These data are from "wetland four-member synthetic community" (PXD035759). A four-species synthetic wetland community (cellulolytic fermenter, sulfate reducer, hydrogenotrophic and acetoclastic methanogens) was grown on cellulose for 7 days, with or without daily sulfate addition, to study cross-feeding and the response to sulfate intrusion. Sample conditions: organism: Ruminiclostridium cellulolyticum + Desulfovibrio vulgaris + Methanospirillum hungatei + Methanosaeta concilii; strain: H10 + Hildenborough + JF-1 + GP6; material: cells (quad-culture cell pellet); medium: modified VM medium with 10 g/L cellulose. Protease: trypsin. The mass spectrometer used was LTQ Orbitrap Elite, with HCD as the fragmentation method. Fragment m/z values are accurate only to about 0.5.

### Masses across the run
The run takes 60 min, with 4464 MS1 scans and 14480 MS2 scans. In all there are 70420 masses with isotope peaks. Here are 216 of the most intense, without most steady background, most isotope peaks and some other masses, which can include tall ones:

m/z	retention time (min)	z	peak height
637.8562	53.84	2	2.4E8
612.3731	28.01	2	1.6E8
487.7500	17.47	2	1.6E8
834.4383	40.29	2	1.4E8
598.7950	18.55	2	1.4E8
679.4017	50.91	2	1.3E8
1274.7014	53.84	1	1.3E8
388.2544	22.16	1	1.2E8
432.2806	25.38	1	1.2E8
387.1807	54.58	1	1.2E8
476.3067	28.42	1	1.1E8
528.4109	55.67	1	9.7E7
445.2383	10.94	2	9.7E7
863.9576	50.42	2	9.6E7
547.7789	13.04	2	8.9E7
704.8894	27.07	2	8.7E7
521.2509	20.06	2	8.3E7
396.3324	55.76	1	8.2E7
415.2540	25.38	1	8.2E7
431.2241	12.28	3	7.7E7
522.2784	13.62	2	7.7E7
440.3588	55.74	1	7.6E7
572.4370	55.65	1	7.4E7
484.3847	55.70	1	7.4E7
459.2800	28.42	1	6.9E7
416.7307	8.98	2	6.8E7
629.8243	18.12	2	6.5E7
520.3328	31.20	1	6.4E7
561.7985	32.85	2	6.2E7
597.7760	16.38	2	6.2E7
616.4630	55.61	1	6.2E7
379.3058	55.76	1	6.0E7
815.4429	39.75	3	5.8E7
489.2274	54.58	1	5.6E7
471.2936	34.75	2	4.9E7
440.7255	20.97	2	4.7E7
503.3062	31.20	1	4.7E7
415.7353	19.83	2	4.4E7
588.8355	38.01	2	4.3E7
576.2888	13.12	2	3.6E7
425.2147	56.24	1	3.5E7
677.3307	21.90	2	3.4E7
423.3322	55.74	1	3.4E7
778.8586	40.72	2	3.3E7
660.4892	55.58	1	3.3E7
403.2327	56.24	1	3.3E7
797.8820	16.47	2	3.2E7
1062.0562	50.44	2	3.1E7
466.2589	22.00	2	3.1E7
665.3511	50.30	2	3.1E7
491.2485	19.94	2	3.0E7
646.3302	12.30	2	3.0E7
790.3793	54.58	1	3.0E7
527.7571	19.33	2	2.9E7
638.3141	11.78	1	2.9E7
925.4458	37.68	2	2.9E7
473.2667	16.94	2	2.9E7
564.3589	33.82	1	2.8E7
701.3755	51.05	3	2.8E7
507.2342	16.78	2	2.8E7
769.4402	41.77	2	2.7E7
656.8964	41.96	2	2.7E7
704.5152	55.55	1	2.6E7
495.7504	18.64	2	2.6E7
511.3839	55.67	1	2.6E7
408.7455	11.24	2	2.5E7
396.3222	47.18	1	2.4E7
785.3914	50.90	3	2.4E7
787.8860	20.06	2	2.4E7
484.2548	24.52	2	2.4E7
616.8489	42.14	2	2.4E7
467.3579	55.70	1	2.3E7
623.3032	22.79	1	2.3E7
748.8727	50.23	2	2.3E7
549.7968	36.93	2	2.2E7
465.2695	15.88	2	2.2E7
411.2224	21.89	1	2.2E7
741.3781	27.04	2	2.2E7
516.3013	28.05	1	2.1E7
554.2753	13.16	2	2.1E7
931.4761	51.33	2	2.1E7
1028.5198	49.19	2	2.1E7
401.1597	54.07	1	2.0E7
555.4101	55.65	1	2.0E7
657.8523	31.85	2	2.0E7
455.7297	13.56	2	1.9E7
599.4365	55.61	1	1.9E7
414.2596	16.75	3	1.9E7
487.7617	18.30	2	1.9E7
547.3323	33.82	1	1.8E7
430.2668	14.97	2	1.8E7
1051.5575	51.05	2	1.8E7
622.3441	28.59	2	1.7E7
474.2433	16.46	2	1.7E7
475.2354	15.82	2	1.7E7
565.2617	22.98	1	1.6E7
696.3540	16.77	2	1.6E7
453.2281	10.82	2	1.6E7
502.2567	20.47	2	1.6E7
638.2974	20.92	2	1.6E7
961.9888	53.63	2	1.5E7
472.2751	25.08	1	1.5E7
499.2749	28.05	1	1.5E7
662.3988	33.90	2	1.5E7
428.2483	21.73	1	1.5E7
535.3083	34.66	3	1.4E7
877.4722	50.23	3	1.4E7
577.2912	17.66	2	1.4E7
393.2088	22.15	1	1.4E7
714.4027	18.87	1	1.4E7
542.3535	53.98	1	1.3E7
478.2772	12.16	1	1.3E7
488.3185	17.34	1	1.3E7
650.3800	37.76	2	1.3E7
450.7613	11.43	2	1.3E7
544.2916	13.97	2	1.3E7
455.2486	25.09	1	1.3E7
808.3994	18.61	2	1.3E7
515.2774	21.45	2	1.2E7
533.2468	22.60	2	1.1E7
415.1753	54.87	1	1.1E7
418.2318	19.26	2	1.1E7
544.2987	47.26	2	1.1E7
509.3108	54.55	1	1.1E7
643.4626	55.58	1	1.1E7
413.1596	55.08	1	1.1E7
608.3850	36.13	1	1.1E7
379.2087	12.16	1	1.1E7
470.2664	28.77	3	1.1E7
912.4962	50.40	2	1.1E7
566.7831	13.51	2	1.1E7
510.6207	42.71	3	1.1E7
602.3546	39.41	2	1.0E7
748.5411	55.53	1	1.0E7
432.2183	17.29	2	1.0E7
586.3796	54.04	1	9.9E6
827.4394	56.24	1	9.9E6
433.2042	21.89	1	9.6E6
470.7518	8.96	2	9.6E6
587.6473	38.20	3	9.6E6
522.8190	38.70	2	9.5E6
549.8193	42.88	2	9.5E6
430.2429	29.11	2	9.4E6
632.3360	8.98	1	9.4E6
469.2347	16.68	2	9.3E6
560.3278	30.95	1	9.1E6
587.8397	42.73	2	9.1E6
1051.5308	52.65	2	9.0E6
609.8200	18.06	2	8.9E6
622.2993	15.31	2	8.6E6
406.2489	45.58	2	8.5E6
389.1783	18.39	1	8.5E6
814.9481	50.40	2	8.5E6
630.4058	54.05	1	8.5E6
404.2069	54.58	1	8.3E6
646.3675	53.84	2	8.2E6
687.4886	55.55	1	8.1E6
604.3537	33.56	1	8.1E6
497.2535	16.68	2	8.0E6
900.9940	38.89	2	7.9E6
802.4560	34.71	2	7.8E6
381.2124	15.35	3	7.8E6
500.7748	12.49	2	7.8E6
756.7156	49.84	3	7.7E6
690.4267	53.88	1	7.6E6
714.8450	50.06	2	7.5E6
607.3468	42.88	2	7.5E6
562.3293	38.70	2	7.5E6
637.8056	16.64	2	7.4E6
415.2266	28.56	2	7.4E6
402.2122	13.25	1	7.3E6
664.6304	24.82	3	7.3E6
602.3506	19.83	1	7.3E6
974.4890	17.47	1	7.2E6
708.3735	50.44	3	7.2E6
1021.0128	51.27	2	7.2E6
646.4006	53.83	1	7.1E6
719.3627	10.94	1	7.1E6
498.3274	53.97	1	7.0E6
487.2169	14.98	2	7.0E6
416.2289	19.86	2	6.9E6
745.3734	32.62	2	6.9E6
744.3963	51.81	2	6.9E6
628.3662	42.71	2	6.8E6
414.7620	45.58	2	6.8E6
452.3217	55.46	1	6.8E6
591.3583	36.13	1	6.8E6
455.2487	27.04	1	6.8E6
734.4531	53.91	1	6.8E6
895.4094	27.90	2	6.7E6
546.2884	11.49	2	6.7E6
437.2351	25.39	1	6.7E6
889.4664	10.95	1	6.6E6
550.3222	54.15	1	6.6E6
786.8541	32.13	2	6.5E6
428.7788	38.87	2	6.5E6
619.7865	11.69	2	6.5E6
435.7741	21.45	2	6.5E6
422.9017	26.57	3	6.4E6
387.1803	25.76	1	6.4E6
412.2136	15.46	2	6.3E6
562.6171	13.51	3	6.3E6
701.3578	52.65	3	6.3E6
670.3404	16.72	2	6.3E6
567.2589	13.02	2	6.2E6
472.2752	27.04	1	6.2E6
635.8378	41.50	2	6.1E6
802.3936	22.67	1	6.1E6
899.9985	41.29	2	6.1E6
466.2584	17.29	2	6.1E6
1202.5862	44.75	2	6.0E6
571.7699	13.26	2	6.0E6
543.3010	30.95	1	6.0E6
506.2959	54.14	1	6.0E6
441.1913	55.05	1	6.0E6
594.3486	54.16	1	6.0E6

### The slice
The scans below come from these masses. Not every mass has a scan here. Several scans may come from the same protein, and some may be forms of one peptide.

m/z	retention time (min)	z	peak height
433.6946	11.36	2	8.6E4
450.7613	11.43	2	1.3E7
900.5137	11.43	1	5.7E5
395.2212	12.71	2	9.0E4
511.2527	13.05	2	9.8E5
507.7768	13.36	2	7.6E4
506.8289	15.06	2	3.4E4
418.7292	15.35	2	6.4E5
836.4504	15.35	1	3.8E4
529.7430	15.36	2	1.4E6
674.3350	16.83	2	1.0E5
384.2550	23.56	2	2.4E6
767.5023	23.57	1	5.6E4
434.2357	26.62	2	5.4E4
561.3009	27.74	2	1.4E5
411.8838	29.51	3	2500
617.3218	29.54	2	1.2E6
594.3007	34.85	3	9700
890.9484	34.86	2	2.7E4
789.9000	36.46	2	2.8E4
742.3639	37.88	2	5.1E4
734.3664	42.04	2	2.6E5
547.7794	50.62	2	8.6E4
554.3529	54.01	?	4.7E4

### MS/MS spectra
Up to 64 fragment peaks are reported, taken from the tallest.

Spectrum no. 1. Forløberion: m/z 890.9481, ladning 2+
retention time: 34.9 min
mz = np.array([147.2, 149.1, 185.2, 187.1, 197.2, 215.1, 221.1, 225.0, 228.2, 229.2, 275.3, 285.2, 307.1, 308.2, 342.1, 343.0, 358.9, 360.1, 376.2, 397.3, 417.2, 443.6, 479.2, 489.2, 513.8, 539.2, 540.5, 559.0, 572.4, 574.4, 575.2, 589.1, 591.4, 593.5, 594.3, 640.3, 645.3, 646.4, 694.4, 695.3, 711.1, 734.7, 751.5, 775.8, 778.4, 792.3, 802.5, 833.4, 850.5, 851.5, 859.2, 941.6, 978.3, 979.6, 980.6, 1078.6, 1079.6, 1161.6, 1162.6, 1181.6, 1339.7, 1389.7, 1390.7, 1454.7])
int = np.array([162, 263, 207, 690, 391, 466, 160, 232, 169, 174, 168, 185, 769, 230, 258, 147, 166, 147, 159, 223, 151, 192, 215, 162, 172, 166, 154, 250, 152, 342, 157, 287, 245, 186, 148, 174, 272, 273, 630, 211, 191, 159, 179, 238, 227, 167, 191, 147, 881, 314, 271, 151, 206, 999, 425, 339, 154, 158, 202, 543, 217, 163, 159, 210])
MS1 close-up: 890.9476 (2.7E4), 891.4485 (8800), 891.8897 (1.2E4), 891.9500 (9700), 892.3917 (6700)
Sequence: TLINNM(ox)VEGVTNGFQK [99%]
From: Large ribosomal subunit protein uL6 (rplF, B8I7Z4)
Peaks accounted for: 147.2 [y1]; 275.3 [y2]; 479.2 [y4]; 593.5 [y5]; 694.4 [y6]; 850.5 [y8]; 979.6 [y9]; 1078.6 [y10]; 1339.7 [y12]; 215.1 [b2]; 802.5 [b7]; 197.2 [b2-18]; 187.1 [a2]; 695.3 [y6 isotope]; 851.5 [y8 isotope]; 980.6 [y9 isotope]; 1079.6 [y10 isotope]

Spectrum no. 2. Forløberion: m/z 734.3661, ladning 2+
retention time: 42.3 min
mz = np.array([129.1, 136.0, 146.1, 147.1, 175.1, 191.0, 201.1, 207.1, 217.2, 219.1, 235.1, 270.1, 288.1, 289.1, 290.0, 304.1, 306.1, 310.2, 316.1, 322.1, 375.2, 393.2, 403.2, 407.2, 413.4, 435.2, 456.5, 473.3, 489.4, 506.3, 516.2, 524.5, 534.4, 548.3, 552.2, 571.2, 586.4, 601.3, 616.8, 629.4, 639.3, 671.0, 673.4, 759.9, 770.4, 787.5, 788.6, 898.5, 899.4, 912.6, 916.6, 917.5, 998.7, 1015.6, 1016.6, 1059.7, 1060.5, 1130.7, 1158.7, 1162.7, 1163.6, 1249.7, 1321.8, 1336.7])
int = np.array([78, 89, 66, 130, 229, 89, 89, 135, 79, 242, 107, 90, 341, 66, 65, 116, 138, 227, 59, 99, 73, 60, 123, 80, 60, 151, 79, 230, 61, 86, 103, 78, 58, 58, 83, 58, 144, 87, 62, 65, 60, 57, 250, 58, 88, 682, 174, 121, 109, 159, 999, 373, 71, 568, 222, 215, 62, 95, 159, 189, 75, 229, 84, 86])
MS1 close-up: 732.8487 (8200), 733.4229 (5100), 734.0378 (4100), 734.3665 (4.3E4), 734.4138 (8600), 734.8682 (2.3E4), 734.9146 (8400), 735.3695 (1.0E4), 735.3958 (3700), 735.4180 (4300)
Sequence: MSSFVENSINAIR [99%]
From: GMP synthase [glutamine-hydrolyzing] (guaA, B8I4P0)
Peaks accounted for: 175.1 [y1]; 473.3 [y4]; 586.4 [y5]; 673.4 [y6]; 787.5 [y7]; 916.6 [y8]; 1015.6 [y9]; 1162.7 [y10]; 1249.7 [y11]; 1336.7 [y12]; 219.1 [b2]; 306.1 [b3]; 552.2 [b5]; 770.4 [y7-17]; 898.5 [y8-18]; 201.1 [b2-18]; 435.2 [b4-18]; 191.0 [a2]; 288.1 [b3-18 or y2]; 788.6 [y7 isotope]; 917.5 [y8 isotope]; 1016.6 [y9 isotope]

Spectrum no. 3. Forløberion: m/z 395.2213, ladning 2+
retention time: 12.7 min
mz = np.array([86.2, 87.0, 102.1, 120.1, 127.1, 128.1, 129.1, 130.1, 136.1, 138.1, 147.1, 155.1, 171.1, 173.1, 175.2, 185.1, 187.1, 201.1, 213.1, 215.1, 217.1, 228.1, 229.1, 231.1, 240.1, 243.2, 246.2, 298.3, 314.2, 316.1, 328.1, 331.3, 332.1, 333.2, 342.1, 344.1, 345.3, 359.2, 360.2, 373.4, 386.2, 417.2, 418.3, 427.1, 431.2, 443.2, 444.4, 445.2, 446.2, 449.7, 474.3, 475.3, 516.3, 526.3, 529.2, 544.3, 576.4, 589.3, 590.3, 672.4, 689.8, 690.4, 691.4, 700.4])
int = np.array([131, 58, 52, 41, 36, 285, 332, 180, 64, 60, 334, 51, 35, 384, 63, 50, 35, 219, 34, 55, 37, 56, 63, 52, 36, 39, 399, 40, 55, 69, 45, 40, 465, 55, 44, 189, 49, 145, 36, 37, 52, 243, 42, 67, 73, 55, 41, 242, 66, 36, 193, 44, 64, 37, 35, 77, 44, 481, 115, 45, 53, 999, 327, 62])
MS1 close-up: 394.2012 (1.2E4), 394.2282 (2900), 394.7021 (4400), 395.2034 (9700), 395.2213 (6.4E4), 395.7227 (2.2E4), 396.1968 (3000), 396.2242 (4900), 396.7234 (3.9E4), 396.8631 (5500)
Sequence: DIDSLVK [70%]
From: RelA/SpoT domain protein (Ccel_1831, B8I337), if the peptide is right
Peaks accounted for: 147.1 [y1]; 246.2 [y2]; 359.2 [y3]; 344.1 [b3]; 431.2 [b4]; 129.1 [y1-18]; 228.1 [y2-18]; 201.1 [a2]; 316.1 [a3]; 86.2 [imm(L/I)]; 360.2 [y3 isotope]

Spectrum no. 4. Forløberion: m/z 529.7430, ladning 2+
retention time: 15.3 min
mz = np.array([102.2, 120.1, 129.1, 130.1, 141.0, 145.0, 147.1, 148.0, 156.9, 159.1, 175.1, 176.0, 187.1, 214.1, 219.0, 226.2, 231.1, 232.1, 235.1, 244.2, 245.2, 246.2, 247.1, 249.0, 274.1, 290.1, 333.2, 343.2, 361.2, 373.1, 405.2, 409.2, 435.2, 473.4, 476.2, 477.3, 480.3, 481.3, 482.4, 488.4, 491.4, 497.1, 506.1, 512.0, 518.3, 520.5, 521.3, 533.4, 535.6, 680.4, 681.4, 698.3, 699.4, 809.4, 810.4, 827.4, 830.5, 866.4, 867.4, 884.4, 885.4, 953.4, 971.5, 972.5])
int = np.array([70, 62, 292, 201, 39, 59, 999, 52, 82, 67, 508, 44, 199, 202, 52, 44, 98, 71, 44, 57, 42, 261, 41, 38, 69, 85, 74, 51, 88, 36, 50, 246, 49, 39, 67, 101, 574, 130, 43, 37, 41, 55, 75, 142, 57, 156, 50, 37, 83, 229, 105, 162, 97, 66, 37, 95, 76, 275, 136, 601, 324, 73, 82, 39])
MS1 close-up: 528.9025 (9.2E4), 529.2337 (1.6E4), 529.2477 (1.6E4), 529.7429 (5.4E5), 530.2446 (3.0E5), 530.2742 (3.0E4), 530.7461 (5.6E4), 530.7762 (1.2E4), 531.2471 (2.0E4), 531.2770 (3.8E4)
Sequence: no confident match

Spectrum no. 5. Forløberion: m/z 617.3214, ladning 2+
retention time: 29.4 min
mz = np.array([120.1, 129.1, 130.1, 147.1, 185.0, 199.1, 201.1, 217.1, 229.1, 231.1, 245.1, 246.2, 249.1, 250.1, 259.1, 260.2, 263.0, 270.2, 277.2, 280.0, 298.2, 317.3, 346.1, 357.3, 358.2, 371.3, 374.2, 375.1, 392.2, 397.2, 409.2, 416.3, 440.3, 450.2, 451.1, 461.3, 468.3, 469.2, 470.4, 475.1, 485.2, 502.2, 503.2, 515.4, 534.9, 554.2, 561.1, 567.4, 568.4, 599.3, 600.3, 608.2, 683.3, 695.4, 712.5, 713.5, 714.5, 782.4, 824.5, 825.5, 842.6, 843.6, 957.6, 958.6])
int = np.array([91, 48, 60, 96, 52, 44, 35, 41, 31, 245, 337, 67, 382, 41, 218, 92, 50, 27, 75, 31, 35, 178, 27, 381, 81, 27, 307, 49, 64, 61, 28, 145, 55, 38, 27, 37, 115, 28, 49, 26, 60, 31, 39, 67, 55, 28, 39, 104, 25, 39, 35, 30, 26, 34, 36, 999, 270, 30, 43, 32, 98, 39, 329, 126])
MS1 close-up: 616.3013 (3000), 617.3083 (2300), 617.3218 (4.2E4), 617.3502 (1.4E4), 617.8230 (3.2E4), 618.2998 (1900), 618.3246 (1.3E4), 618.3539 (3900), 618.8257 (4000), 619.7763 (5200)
Sequence: EFDEPTVVAVK [99%]
From: Bifunctional purine biosynthesis protein PurH (purH, B8I490)
Peaks accounted for: 147.1 [y1]; 317.3 [y3]; 416.3 [y4]; 515.4 [y5]; 713.5 [y7]; 357.3 [y7^2+]; 842.6 [y8]; 957.6 [y9]; 277.2 [b2]; 392.2 [b3]; 129.1 [y1-18]; 695.4 [y7-18]; 824.5 [y8-18]; 259.1 [b2-18]; 374.2 [b3-18]; 503.2 [b4-18]; 249.1 [a2]; 120.1 [imm(F)]; 375.1 [b3-18 isotope]; 714.5 [y7 isotope]; 843.6 [y8 isotope]; 958.6 [y9 isotope]

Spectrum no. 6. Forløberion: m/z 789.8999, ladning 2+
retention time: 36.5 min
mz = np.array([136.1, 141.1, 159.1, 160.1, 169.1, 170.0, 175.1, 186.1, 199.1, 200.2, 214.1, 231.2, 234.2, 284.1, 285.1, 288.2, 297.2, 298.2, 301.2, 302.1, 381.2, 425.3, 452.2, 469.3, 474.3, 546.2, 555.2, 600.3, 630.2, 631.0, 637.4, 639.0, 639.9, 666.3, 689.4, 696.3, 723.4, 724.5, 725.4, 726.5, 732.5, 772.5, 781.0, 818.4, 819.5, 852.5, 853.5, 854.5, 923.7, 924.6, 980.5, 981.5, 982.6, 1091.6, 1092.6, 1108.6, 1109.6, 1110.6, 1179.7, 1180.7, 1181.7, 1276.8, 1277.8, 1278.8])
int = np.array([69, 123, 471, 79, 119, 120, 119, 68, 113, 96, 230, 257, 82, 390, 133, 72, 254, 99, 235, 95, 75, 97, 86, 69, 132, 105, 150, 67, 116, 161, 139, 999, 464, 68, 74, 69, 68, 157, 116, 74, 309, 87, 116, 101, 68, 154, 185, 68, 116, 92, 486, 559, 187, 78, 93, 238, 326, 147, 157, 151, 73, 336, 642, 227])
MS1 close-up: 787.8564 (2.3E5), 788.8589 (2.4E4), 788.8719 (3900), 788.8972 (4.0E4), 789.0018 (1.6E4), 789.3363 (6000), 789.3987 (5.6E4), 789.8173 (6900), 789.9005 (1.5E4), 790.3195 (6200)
Sequence: WNPAQGAQSYSVLR with an M+2 precursor [99%]
From: PA14 domain protein (Ccel_2403, B8I5J7)
Peaks accounted for: 175.1 [y1]; 288.2 [y2]; 474.3 [y4]; 724.5 [y6]; 852.5 [y7]; 923.7 [y8]; 980.5 [y9]; 1108.6 [y10]; 1179.7 [y11]; 1276.8 [y12]; 639.0 [y12^2+]; 301.2 [b2]; 469.3 [b4]; 853.5 [b8]; 1091.6 [y10-17]; 284.1 [b2-17]; 381.2 [b3-17]; 452.2 [b4-17]; 637.4 [b6-17 or y5]; 136.1 [imm(Y)]; 854.5 [b8 isotope]

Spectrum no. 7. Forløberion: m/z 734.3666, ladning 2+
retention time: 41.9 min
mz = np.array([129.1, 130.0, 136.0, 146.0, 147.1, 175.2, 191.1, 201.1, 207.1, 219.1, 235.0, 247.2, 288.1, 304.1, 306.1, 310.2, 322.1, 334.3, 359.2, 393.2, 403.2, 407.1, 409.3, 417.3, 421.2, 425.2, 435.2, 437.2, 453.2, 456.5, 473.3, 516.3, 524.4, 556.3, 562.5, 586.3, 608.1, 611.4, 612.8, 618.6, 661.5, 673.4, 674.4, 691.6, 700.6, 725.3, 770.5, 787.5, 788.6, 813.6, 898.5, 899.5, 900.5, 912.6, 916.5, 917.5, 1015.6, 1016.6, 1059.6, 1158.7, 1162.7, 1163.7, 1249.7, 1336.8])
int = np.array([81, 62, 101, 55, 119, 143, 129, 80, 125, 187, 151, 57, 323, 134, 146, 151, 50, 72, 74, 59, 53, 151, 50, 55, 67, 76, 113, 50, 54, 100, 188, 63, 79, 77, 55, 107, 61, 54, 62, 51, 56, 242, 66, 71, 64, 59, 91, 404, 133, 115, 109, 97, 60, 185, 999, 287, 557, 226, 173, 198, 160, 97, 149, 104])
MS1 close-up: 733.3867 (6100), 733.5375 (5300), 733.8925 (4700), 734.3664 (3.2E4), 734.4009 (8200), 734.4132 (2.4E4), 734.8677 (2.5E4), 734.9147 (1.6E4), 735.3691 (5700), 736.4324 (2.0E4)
The same precursor as scan 2 and at about the same time. Shared peaks include scan 2's y5, y6, y7, y8, y9, y10, y11 and y12.
Sequence: MSSFVENSINAIR [99%]
From: GMP synthase [glutamine-hydrolyzing] (guaA, B8I4P0)
Peaks accounted for: 175.2 [y1]; 359.2 [y3]; 473.3 [y4]; 586.3 [y5]; 673.4 [y6]; 787.5 [y7]; 916.5 [y8]; 1015.6 [y9]; 1162.7 [y10]; 1249.7 [y11]; 1336.8 [y12]; 219.1 [b2]; 306.1 [b3]; 453.2 [b4]; 770.5 [y7-17]; 898.5 [y8-18]; 201.1 [b2-18]; 435.2 [b4-18]; 191.1 [a2]; 425.2 [a4]; 524.4 [a5]; 288.1 [y2 or b3-18]; 674.4 [y6 isotope]; 788.6 [y7 isotope]; 917.5 [y8 isotope]; 1016.6 [y9 isotope]; 1163.7 [y10 isotope]

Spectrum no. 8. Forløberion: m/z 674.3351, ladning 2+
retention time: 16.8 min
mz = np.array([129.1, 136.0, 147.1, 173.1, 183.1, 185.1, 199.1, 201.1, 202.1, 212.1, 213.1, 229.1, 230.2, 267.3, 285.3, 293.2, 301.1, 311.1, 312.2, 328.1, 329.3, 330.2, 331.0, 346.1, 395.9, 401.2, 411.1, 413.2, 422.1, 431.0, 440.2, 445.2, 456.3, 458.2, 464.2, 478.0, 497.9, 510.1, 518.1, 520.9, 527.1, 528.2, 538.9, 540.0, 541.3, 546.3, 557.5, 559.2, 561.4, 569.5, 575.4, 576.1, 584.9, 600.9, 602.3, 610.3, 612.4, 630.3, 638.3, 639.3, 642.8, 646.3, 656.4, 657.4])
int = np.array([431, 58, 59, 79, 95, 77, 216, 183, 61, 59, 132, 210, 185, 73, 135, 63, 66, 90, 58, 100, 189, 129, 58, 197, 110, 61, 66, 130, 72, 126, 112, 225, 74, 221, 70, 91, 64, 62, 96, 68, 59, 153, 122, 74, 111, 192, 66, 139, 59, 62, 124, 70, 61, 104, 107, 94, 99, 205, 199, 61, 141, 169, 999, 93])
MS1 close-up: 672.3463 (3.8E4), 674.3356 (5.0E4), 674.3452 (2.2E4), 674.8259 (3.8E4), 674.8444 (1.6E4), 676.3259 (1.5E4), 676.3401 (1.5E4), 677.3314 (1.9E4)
Sequence: none found

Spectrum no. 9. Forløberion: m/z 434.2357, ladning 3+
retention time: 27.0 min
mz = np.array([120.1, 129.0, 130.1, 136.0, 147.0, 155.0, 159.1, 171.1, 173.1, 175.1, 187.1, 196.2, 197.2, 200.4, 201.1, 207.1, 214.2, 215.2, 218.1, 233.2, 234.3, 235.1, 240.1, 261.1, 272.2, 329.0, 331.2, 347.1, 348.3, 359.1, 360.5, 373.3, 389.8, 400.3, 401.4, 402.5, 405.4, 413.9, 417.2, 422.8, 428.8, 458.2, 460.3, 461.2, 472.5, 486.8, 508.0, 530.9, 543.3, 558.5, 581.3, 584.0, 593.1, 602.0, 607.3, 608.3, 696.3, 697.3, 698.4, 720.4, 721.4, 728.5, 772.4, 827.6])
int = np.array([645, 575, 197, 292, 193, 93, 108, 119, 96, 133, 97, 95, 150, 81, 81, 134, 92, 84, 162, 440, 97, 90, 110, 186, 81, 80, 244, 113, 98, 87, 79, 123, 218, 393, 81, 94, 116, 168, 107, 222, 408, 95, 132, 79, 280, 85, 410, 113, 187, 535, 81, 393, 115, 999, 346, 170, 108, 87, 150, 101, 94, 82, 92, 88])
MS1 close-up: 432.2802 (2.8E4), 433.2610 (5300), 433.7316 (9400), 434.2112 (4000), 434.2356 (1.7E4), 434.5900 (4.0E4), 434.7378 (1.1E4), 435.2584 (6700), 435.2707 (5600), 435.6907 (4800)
Sequence: unknown

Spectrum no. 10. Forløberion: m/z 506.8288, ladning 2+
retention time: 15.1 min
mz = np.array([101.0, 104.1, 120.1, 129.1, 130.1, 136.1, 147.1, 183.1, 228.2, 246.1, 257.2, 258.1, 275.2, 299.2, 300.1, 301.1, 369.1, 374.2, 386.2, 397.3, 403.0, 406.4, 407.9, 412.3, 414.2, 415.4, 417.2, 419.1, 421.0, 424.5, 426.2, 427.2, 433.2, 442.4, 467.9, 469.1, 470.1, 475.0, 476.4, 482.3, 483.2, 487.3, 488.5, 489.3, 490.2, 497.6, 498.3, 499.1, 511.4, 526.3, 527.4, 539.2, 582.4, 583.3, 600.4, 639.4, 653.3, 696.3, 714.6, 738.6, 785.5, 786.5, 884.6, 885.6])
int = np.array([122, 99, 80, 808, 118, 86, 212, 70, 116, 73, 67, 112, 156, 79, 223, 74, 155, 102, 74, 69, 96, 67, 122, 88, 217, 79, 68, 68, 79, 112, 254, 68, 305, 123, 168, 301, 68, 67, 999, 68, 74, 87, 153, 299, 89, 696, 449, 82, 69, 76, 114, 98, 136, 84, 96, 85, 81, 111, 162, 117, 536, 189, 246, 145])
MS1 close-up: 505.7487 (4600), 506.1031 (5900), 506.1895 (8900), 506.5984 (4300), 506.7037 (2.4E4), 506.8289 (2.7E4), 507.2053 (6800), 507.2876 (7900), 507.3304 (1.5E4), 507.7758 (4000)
Sequence: KVAGGLLVQK [99%]
From: Bifunctional purine biosynthesis protein PurH (purH, B8I490)
Peaks accounted for: 147.1 [y1]; 275.2 [y2]; 374.2 [y3]; 487.3 [y4]; 600.4 [y5]; 714.6 [y7]; 785.5 [y8]; 884.6 [y9]; 228.2 [b2]; 299.2 [b3]; 526.3 [b6]; 639.4 [b7]; 738.6 [b8]; 129.1 [y1-18]; 257.2 [y2-18]; 497.6 [prec-18^2+]; 786.5 [y8 isotope]; 885.6 [y9 isotope]

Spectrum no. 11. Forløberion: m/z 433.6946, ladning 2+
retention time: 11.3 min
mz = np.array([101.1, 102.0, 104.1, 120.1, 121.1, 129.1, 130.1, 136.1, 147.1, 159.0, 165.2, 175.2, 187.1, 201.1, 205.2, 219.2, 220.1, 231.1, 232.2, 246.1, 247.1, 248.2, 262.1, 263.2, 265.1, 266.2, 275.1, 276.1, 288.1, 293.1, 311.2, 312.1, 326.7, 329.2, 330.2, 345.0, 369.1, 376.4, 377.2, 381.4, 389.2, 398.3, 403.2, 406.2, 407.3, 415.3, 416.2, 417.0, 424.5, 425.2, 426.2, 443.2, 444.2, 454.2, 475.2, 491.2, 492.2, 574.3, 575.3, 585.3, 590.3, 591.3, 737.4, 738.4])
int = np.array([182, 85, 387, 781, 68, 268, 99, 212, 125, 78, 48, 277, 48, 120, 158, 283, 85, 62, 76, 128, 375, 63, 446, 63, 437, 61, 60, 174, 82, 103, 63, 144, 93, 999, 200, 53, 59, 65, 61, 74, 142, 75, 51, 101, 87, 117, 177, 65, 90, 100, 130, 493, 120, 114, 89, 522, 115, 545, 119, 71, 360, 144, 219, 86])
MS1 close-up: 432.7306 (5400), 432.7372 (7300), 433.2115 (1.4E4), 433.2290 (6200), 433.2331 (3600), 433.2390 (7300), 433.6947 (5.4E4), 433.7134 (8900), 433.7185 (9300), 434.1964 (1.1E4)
Sequence: EYMNPGR [99%]
From: Pyridoxal-dependent decarboxylase (Ccel_1039, B8I9E1)
Peaks accounted for: 175.2 [y1]; 232.2 [y2]; 329.2 [y3]; 443.2 [y4]; 574.3 [y5]; 737.4 [y6]; 369.1 [y6^2+]; 293.1 [b2]; 311.2 [y3-18]; 426.2 [y4-17]; 275.1 [b2-18]; 406.2 [b3-18]; 265.1 [a2]; 104.1 [imm(M)]; 136.1 [imm(Y)]; 444.2 [y4 isotope]; 575.3 [y5 isotope]; 738.4 [y6 isotope]

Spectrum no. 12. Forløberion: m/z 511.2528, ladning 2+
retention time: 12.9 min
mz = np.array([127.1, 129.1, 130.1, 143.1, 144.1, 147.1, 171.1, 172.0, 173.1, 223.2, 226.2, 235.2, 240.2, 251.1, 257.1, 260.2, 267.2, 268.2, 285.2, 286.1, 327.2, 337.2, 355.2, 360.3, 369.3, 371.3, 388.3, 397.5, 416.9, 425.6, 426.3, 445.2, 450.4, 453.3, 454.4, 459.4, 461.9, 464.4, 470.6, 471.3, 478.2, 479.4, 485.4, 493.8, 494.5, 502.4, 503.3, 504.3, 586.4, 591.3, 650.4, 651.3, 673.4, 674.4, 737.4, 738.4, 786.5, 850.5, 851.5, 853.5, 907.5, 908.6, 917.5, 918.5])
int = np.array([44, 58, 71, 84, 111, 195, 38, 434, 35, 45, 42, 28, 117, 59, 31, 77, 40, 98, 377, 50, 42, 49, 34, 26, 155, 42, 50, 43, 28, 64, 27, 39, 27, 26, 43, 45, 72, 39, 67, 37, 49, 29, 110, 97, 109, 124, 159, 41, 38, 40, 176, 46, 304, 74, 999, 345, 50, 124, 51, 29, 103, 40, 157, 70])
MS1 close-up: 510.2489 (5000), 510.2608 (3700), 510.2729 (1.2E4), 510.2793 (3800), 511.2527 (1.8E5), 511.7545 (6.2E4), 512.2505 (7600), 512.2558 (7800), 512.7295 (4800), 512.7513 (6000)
Sequence: NGLSM(ox)DQIK [99%]
From: Pyridoxal-dependent decarboxylase (Ccel_1039, B8I9E1)
Peaks accounted for: 147.1 [y1]; 260.2 [y2]; 388.3 [y3]; 503.3 [y4]; 650.4 [y5]; 737.4 [y6]; 369.3 [y6^2+]; 850.5 [y7]; 907.5 [y8]; 172.0 [b2]; 285.2 [b3]; 129.1 [y1-18]; 130.1 [y1-17]; 371.3 [y3-17]; 485.4 [y4-18]; 267.2 [b3-18]; 268.2 [b3-17]; 355.2 [b4-17]; 144.1 [a2]; 257.1 [a3]; 502.4 [prec-18^2+]; 504.3 [y4 isotope]; 651.3 [y5 isotope]; 738.4 [y6 isotope]; 851.5 [y7 isotope]; 908.6 [y8 isotope]

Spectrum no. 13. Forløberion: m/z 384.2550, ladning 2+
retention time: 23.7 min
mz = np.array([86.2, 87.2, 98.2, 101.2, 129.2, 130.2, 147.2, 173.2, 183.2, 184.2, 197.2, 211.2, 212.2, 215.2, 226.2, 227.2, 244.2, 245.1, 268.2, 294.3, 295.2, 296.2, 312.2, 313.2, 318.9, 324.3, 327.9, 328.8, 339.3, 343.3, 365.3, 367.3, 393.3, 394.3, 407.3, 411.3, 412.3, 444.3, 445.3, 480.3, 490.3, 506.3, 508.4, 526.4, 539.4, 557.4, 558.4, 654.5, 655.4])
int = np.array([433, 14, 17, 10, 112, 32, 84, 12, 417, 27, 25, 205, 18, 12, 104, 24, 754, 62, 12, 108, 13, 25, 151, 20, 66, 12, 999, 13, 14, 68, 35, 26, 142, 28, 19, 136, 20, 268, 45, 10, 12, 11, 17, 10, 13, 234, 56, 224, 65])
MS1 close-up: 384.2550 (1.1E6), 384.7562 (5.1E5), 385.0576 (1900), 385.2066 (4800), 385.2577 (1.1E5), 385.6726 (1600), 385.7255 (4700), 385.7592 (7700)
Sequence: LPITVPK [99%]
From: Large ribosomal subunit protein uL6 (rplF, B8I7Z4)
Peaks accounted for: 147.2 [y1]; 244.2 [y2]; 343.3 [y3]; 444.3 [y4]; 557.4 [y5]; 654.5 [y6]; 327.9 [y6^2+]; 211.2 [b2]; 129.2 [y1-18]; 226.2 [y2-18]; 183.2 [a2]; 296.2 [a3]; 445.3 [y4 isotope]; 558.4 [y5 isotope]; 655.4 [y6 isotope]

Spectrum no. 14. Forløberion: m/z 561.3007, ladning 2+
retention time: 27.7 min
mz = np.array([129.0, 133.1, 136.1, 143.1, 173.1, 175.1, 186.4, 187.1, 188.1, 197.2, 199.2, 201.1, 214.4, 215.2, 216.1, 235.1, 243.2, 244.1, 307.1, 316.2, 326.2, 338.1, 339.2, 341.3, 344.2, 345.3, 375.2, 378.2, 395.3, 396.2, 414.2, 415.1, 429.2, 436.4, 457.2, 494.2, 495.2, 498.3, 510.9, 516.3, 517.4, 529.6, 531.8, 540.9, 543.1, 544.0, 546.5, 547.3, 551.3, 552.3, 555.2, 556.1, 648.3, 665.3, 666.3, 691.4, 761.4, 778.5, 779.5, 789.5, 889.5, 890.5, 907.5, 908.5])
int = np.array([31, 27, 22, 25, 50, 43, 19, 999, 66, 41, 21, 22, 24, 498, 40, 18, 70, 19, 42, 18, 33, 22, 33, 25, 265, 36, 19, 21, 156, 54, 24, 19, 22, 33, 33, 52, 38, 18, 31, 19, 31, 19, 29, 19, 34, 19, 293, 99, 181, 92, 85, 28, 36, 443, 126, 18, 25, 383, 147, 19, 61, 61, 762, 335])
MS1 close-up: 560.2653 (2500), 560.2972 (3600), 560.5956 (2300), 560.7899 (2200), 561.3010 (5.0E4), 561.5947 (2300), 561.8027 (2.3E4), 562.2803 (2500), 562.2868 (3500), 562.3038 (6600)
Sequence: TLEINGVGYR [99%]
From: Large ribosomal subunit protein uL6 (rplF, B8I7Z4)
Peaks accounted for: 175.1 [y1]; 338.1 [y2]; 395.3 [y3]; 494.2 [y4]; 551.3 [y5]; 665.3 [y6]; 778.5 [y7]; 907.5 [y8]; 510.9 [y9^2+]; 215.2 [b2]; 344.2 [b3]; 457.2 [b4]; 378.2 [y3-17]; 648.3 [y6-17]; 761.4 [y7-17]; 889.5 [y8-18]; 197.2 [b2-18]; 326.2 [b3-18]; 187.1 [a2]; 316.2 [a3]; 429.2 [a4]; 136.1 [imm(Y)]; 396.2 [y3 isotope]; 666.3 [y6 isotope]; 779.5 [y7 isotope]; 908.5 [y8 isotope]

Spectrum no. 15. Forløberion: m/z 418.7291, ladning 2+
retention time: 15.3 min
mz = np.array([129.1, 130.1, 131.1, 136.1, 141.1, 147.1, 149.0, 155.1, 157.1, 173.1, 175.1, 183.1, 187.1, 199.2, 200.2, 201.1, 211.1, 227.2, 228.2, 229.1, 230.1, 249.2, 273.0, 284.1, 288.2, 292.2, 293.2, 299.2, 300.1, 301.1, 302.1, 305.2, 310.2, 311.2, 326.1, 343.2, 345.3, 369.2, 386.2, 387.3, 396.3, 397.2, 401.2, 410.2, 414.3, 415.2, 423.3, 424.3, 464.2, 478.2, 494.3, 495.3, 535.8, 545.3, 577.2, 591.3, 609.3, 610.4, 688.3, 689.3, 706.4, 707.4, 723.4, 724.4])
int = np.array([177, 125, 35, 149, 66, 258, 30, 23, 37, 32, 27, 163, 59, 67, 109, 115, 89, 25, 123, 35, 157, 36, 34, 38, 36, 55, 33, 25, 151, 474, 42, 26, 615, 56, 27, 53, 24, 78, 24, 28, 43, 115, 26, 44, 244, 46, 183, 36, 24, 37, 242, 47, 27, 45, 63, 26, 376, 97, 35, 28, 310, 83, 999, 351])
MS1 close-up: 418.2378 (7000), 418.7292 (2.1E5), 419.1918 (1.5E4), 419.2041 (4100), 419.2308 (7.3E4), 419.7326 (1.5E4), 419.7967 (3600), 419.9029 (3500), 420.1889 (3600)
Sequence: INDALYK [99%]
From: Polyribonucleotide nucleotidyltransferase (pnp, B8I2R5)
Peaks accounted for: 147.1 [y1]; 310.2 [y2]; 423.3 [y3]; 494.3 [y4]; 609.3 [y5]; 723.4 [y6]; 228.2 [b2]; 343.2 [b3]; 414.3 [b4]; 129.1 [y1-18]; 292.2 [y2-18]; 591.3 [y5-18]; 706.4 [y6-17]; 211.1 [b2-17]; 326.1 [b3-17]; 396.3 [b4-18]; 397.2 [b4-17]; 200.2 [a2]; 386.2 [a4]; 136.1 [imm(Y)]; 415.2 [b4 isotope]; 424.3 [y3 isotope]; 495.3 [y4 isotope]; 610.4 [y5 isotope]; 707.4 [y6-17 isotope]; 724.4 [y6 isotope]

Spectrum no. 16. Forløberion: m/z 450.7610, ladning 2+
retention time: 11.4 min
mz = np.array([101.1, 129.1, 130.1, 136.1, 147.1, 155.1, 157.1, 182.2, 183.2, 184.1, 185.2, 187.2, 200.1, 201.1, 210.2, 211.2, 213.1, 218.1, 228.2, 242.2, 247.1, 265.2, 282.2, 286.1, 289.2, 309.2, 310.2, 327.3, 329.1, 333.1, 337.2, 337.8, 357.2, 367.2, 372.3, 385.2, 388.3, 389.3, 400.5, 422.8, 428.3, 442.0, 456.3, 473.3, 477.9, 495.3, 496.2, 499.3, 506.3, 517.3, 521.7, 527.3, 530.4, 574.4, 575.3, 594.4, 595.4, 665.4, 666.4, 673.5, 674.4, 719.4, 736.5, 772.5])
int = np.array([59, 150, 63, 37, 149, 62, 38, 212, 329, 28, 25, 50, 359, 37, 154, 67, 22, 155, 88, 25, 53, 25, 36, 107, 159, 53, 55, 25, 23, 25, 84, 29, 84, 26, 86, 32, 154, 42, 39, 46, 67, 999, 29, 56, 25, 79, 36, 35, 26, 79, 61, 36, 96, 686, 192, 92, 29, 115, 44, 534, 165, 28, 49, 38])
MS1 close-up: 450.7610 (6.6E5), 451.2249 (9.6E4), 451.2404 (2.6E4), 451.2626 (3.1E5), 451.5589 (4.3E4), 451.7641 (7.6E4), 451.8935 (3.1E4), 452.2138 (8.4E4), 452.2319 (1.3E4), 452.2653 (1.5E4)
Sequence: QVVGEVAAK [99%]
From: Large ribosomal subunit protein uL6 (rplF, B8I7Z4)
Peaks accounted for: 147.1 [y1]; 218.1 [y2]; 289.2 [y3]; 388.3 [y4]; 517.3 [y5]; 574.4 [y6]; 673.5 [y7]; 337.2 [y7^2+]; 772.5 [y8]; 228.2 [b2]; 327.3 [b3]; 129.1 [y1-18]; 499.3 [y5-18]; 210.2 [b2-18]; 309.2 [b3-18]; 310.2 [b3-17]; 367.2 [b4-17]; 495.3 [b5-18]; 594.4 [b6-18]; 665.4 [b7-18]; 736.5 [b8-18]; 101.1 [a1]; 200.1 [a2]; 442.0 [prec-18^2+]; 389.3 [y4 isotope]; 575.3 [y6 isotope]; 674.4 [y7 isotope]

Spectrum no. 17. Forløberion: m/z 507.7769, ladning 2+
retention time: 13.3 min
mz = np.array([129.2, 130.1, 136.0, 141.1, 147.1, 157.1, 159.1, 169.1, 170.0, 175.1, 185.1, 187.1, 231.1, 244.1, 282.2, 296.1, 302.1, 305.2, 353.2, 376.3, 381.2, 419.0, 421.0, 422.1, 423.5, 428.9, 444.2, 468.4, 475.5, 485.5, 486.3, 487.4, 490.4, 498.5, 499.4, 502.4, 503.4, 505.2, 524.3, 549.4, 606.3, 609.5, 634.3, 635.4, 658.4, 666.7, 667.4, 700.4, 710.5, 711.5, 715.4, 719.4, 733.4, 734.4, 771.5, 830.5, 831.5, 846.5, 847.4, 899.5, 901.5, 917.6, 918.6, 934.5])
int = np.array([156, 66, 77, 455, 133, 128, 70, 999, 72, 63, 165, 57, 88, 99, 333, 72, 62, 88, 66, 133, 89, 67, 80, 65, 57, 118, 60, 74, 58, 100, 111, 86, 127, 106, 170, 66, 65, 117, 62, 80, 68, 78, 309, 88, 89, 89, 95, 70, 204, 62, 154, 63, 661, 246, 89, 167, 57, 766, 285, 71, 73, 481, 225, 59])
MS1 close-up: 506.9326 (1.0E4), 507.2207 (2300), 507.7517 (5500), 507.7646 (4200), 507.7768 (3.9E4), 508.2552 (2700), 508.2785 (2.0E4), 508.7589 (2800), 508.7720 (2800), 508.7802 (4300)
Sequence: PAIVEEAGTK [99%]
From: Siroheme decarboxylase beta subunit (ahbB, Q725I2, Nitratidesulfovibrio vulgaris)
Peaks accounted for: 147.1 [y1]; 305.2 [y3]; 376.3 [y4]; 505.2 [y5]; 634.3 [y6]; 733.4 [y7]; 846.5 [y8]; 917.6 [y9]; 169.1 [b2]; 282.2 [b3]; 381.2 [b4]; 710.5 [b7]; 129.2 [y1-18]; 231.1 [y2-17]; 715.4 [y7-18]; 899.5 [y9-18]; 141.1 [a2]; 635.4 [y6 isotope]; 711.5 [b7 isotope]; 734.4 [y7 isotope]; 847.4 [y8 isotope]; 918.6 [y9 isotope]

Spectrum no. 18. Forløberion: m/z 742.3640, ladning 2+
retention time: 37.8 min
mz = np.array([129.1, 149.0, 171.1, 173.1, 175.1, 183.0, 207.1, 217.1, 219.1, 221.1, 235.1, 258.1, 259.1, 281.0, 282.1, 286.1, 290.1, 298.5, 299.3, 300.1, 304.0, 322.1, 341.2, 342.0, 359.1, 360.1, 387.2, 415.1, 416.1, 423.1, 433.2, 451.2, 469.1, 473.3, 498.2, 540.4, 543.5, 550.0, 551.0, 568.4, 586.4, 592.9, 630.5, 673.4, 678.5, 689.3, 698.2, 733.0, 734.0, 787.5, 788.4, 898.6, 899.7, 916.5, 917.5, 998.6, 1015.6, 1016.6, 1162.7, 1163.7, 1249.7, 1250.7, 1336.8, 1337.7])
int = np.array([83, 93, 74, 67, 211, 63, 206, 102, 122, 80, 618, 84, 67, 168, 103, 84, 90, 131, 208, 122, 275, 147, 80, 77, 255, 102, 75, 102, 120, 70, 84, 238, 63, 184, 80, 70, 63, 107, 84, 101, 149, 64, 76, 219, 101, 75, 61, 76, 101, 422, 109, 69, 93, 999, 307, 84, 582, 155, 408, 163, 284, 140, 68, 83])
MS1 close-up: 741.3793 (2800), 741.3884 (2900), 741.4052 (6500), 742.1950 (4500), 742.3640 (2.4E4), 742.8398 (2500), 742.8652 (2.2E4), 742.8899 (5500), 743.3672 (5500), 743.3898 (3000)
Relative to scan 7, this peptide measures about 15.99 Da heavier. Shared peaks include that scan's y5, y6, y7, y8, y9, y10, y11 and y12. Moved by the same mass: scan 7's b2 to 235.1, b3 to 322.1, b4 to 469.1.
Sequence: M(ox)SSFVENSINAIR [99%]
From: GMP synthase [glutamine-hydrolyzing] (guaA, B8I4P0)
Peaks accounted for: 175.1 [y1]; 359.1 [y3]; 473.3 [y4]; 586.4 [y5]; 673.4 [y6]; 787.5 [y7]; 916.5 [y8]; 1015.6 [y9]; 1162.7 [y10]; 1249.7 [y11]; 1336.8 [y12]; 235.1 [b2]; 322.1 [b3]; 469.1 [b4]; 341.2 [y3-18]; 898.6 [y8-18]; 998.6 [y9-17]; 217.1 [b2-18]; 304.0 [b3-18]; 451.2 [b4-18]; 207.1 [a2]; 540.4 [a5]; 568.4 [y5-18 or b5]; 788.4 [y7 isotope]; 917.5 [y8 isotope]; 1016.6 [y9 isotope]; 1163.7 [y10 isotope]; 1250.7 [y11 isotope]

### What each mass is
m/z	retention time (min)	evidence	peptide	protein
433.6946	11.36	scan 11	EYMNPGR	Pyridoxal-dependent decarboxylase (B8I9E1)
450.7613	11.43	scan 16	QVVGEVAAK	rplF
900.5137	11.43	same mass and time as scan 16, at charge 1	QVVGEVAAK	rplF
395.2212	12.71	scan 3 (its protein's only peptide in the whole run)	DIDSLVK (uncertain)	RelA/SpoT domain protein (B8I337), if the peptide is right (rests on one peptide)
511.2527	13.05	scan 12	NGLSM(ox)DQIK	Pyridoxal-dependent decarboxylase (B8I9E1)
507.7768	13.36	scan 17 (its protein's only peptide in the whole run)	PAIVEEAGTK	ahbB (rests on one peptide)
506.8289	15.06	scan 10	KVAGGLLVQK	purH
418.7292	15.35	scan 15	INDALYK	pnp
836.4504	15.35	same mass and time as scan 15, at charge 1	INDALYK	pnp
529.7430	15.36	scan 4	unassigned	-
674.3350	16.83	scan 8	unassigned	-
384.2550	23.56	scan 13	LPITVPK	rplF
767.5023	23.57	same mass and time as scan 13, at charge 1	LPITVPK	rplF
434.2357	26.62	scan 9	unassigned	-
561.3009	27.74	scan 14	TLEINGVGYR	rplF
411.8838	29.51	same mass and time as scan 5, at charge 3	EFDEPTVVAVK	purH
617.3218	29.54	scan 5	EFDEPTVVAVK	purH
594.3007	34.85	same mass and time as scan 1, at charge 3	TLINNM(ox)VEGVTNGFQK	rplF
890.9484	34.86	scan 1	TLINNM(ox)VEGVTNGFQK	rplF
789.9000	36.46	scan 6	WNPAQGAQSYSVLR with an M+2 precursor	PA14 domain protein (B8I5J7)
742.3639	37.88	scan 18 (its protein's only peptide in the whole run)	M(ox)SSFVENSINAIR	guaA (rests on one peptide)
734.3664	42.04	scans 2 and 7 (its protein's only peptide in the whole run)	MSSFVENSINAIR	guaA (rests on one peptide)
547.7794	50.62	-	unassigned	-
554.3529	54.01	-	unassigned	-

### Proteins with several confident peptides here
- Scans 1, 13, 14 and 16: 4 peptides of Large ribosomal subunit protein uL6 (rplF, B8I7Z4). These scans cover residues 7-13, 71-96 and 140-148 of its 183 residues.
- Scans 5 and 10: 2 peptides of Bifunctional purine biosynthesis protein PurH (purH, B8I490). These scans cover residues 264-274 and 369-378 of its 514 residues.
- Scans 11 and 12: 2 peptides of Pyridoxal-dependent decarboxylase (Ccel_1039, B8I9E1). These scans cover residues 11-26 of its 412 residues.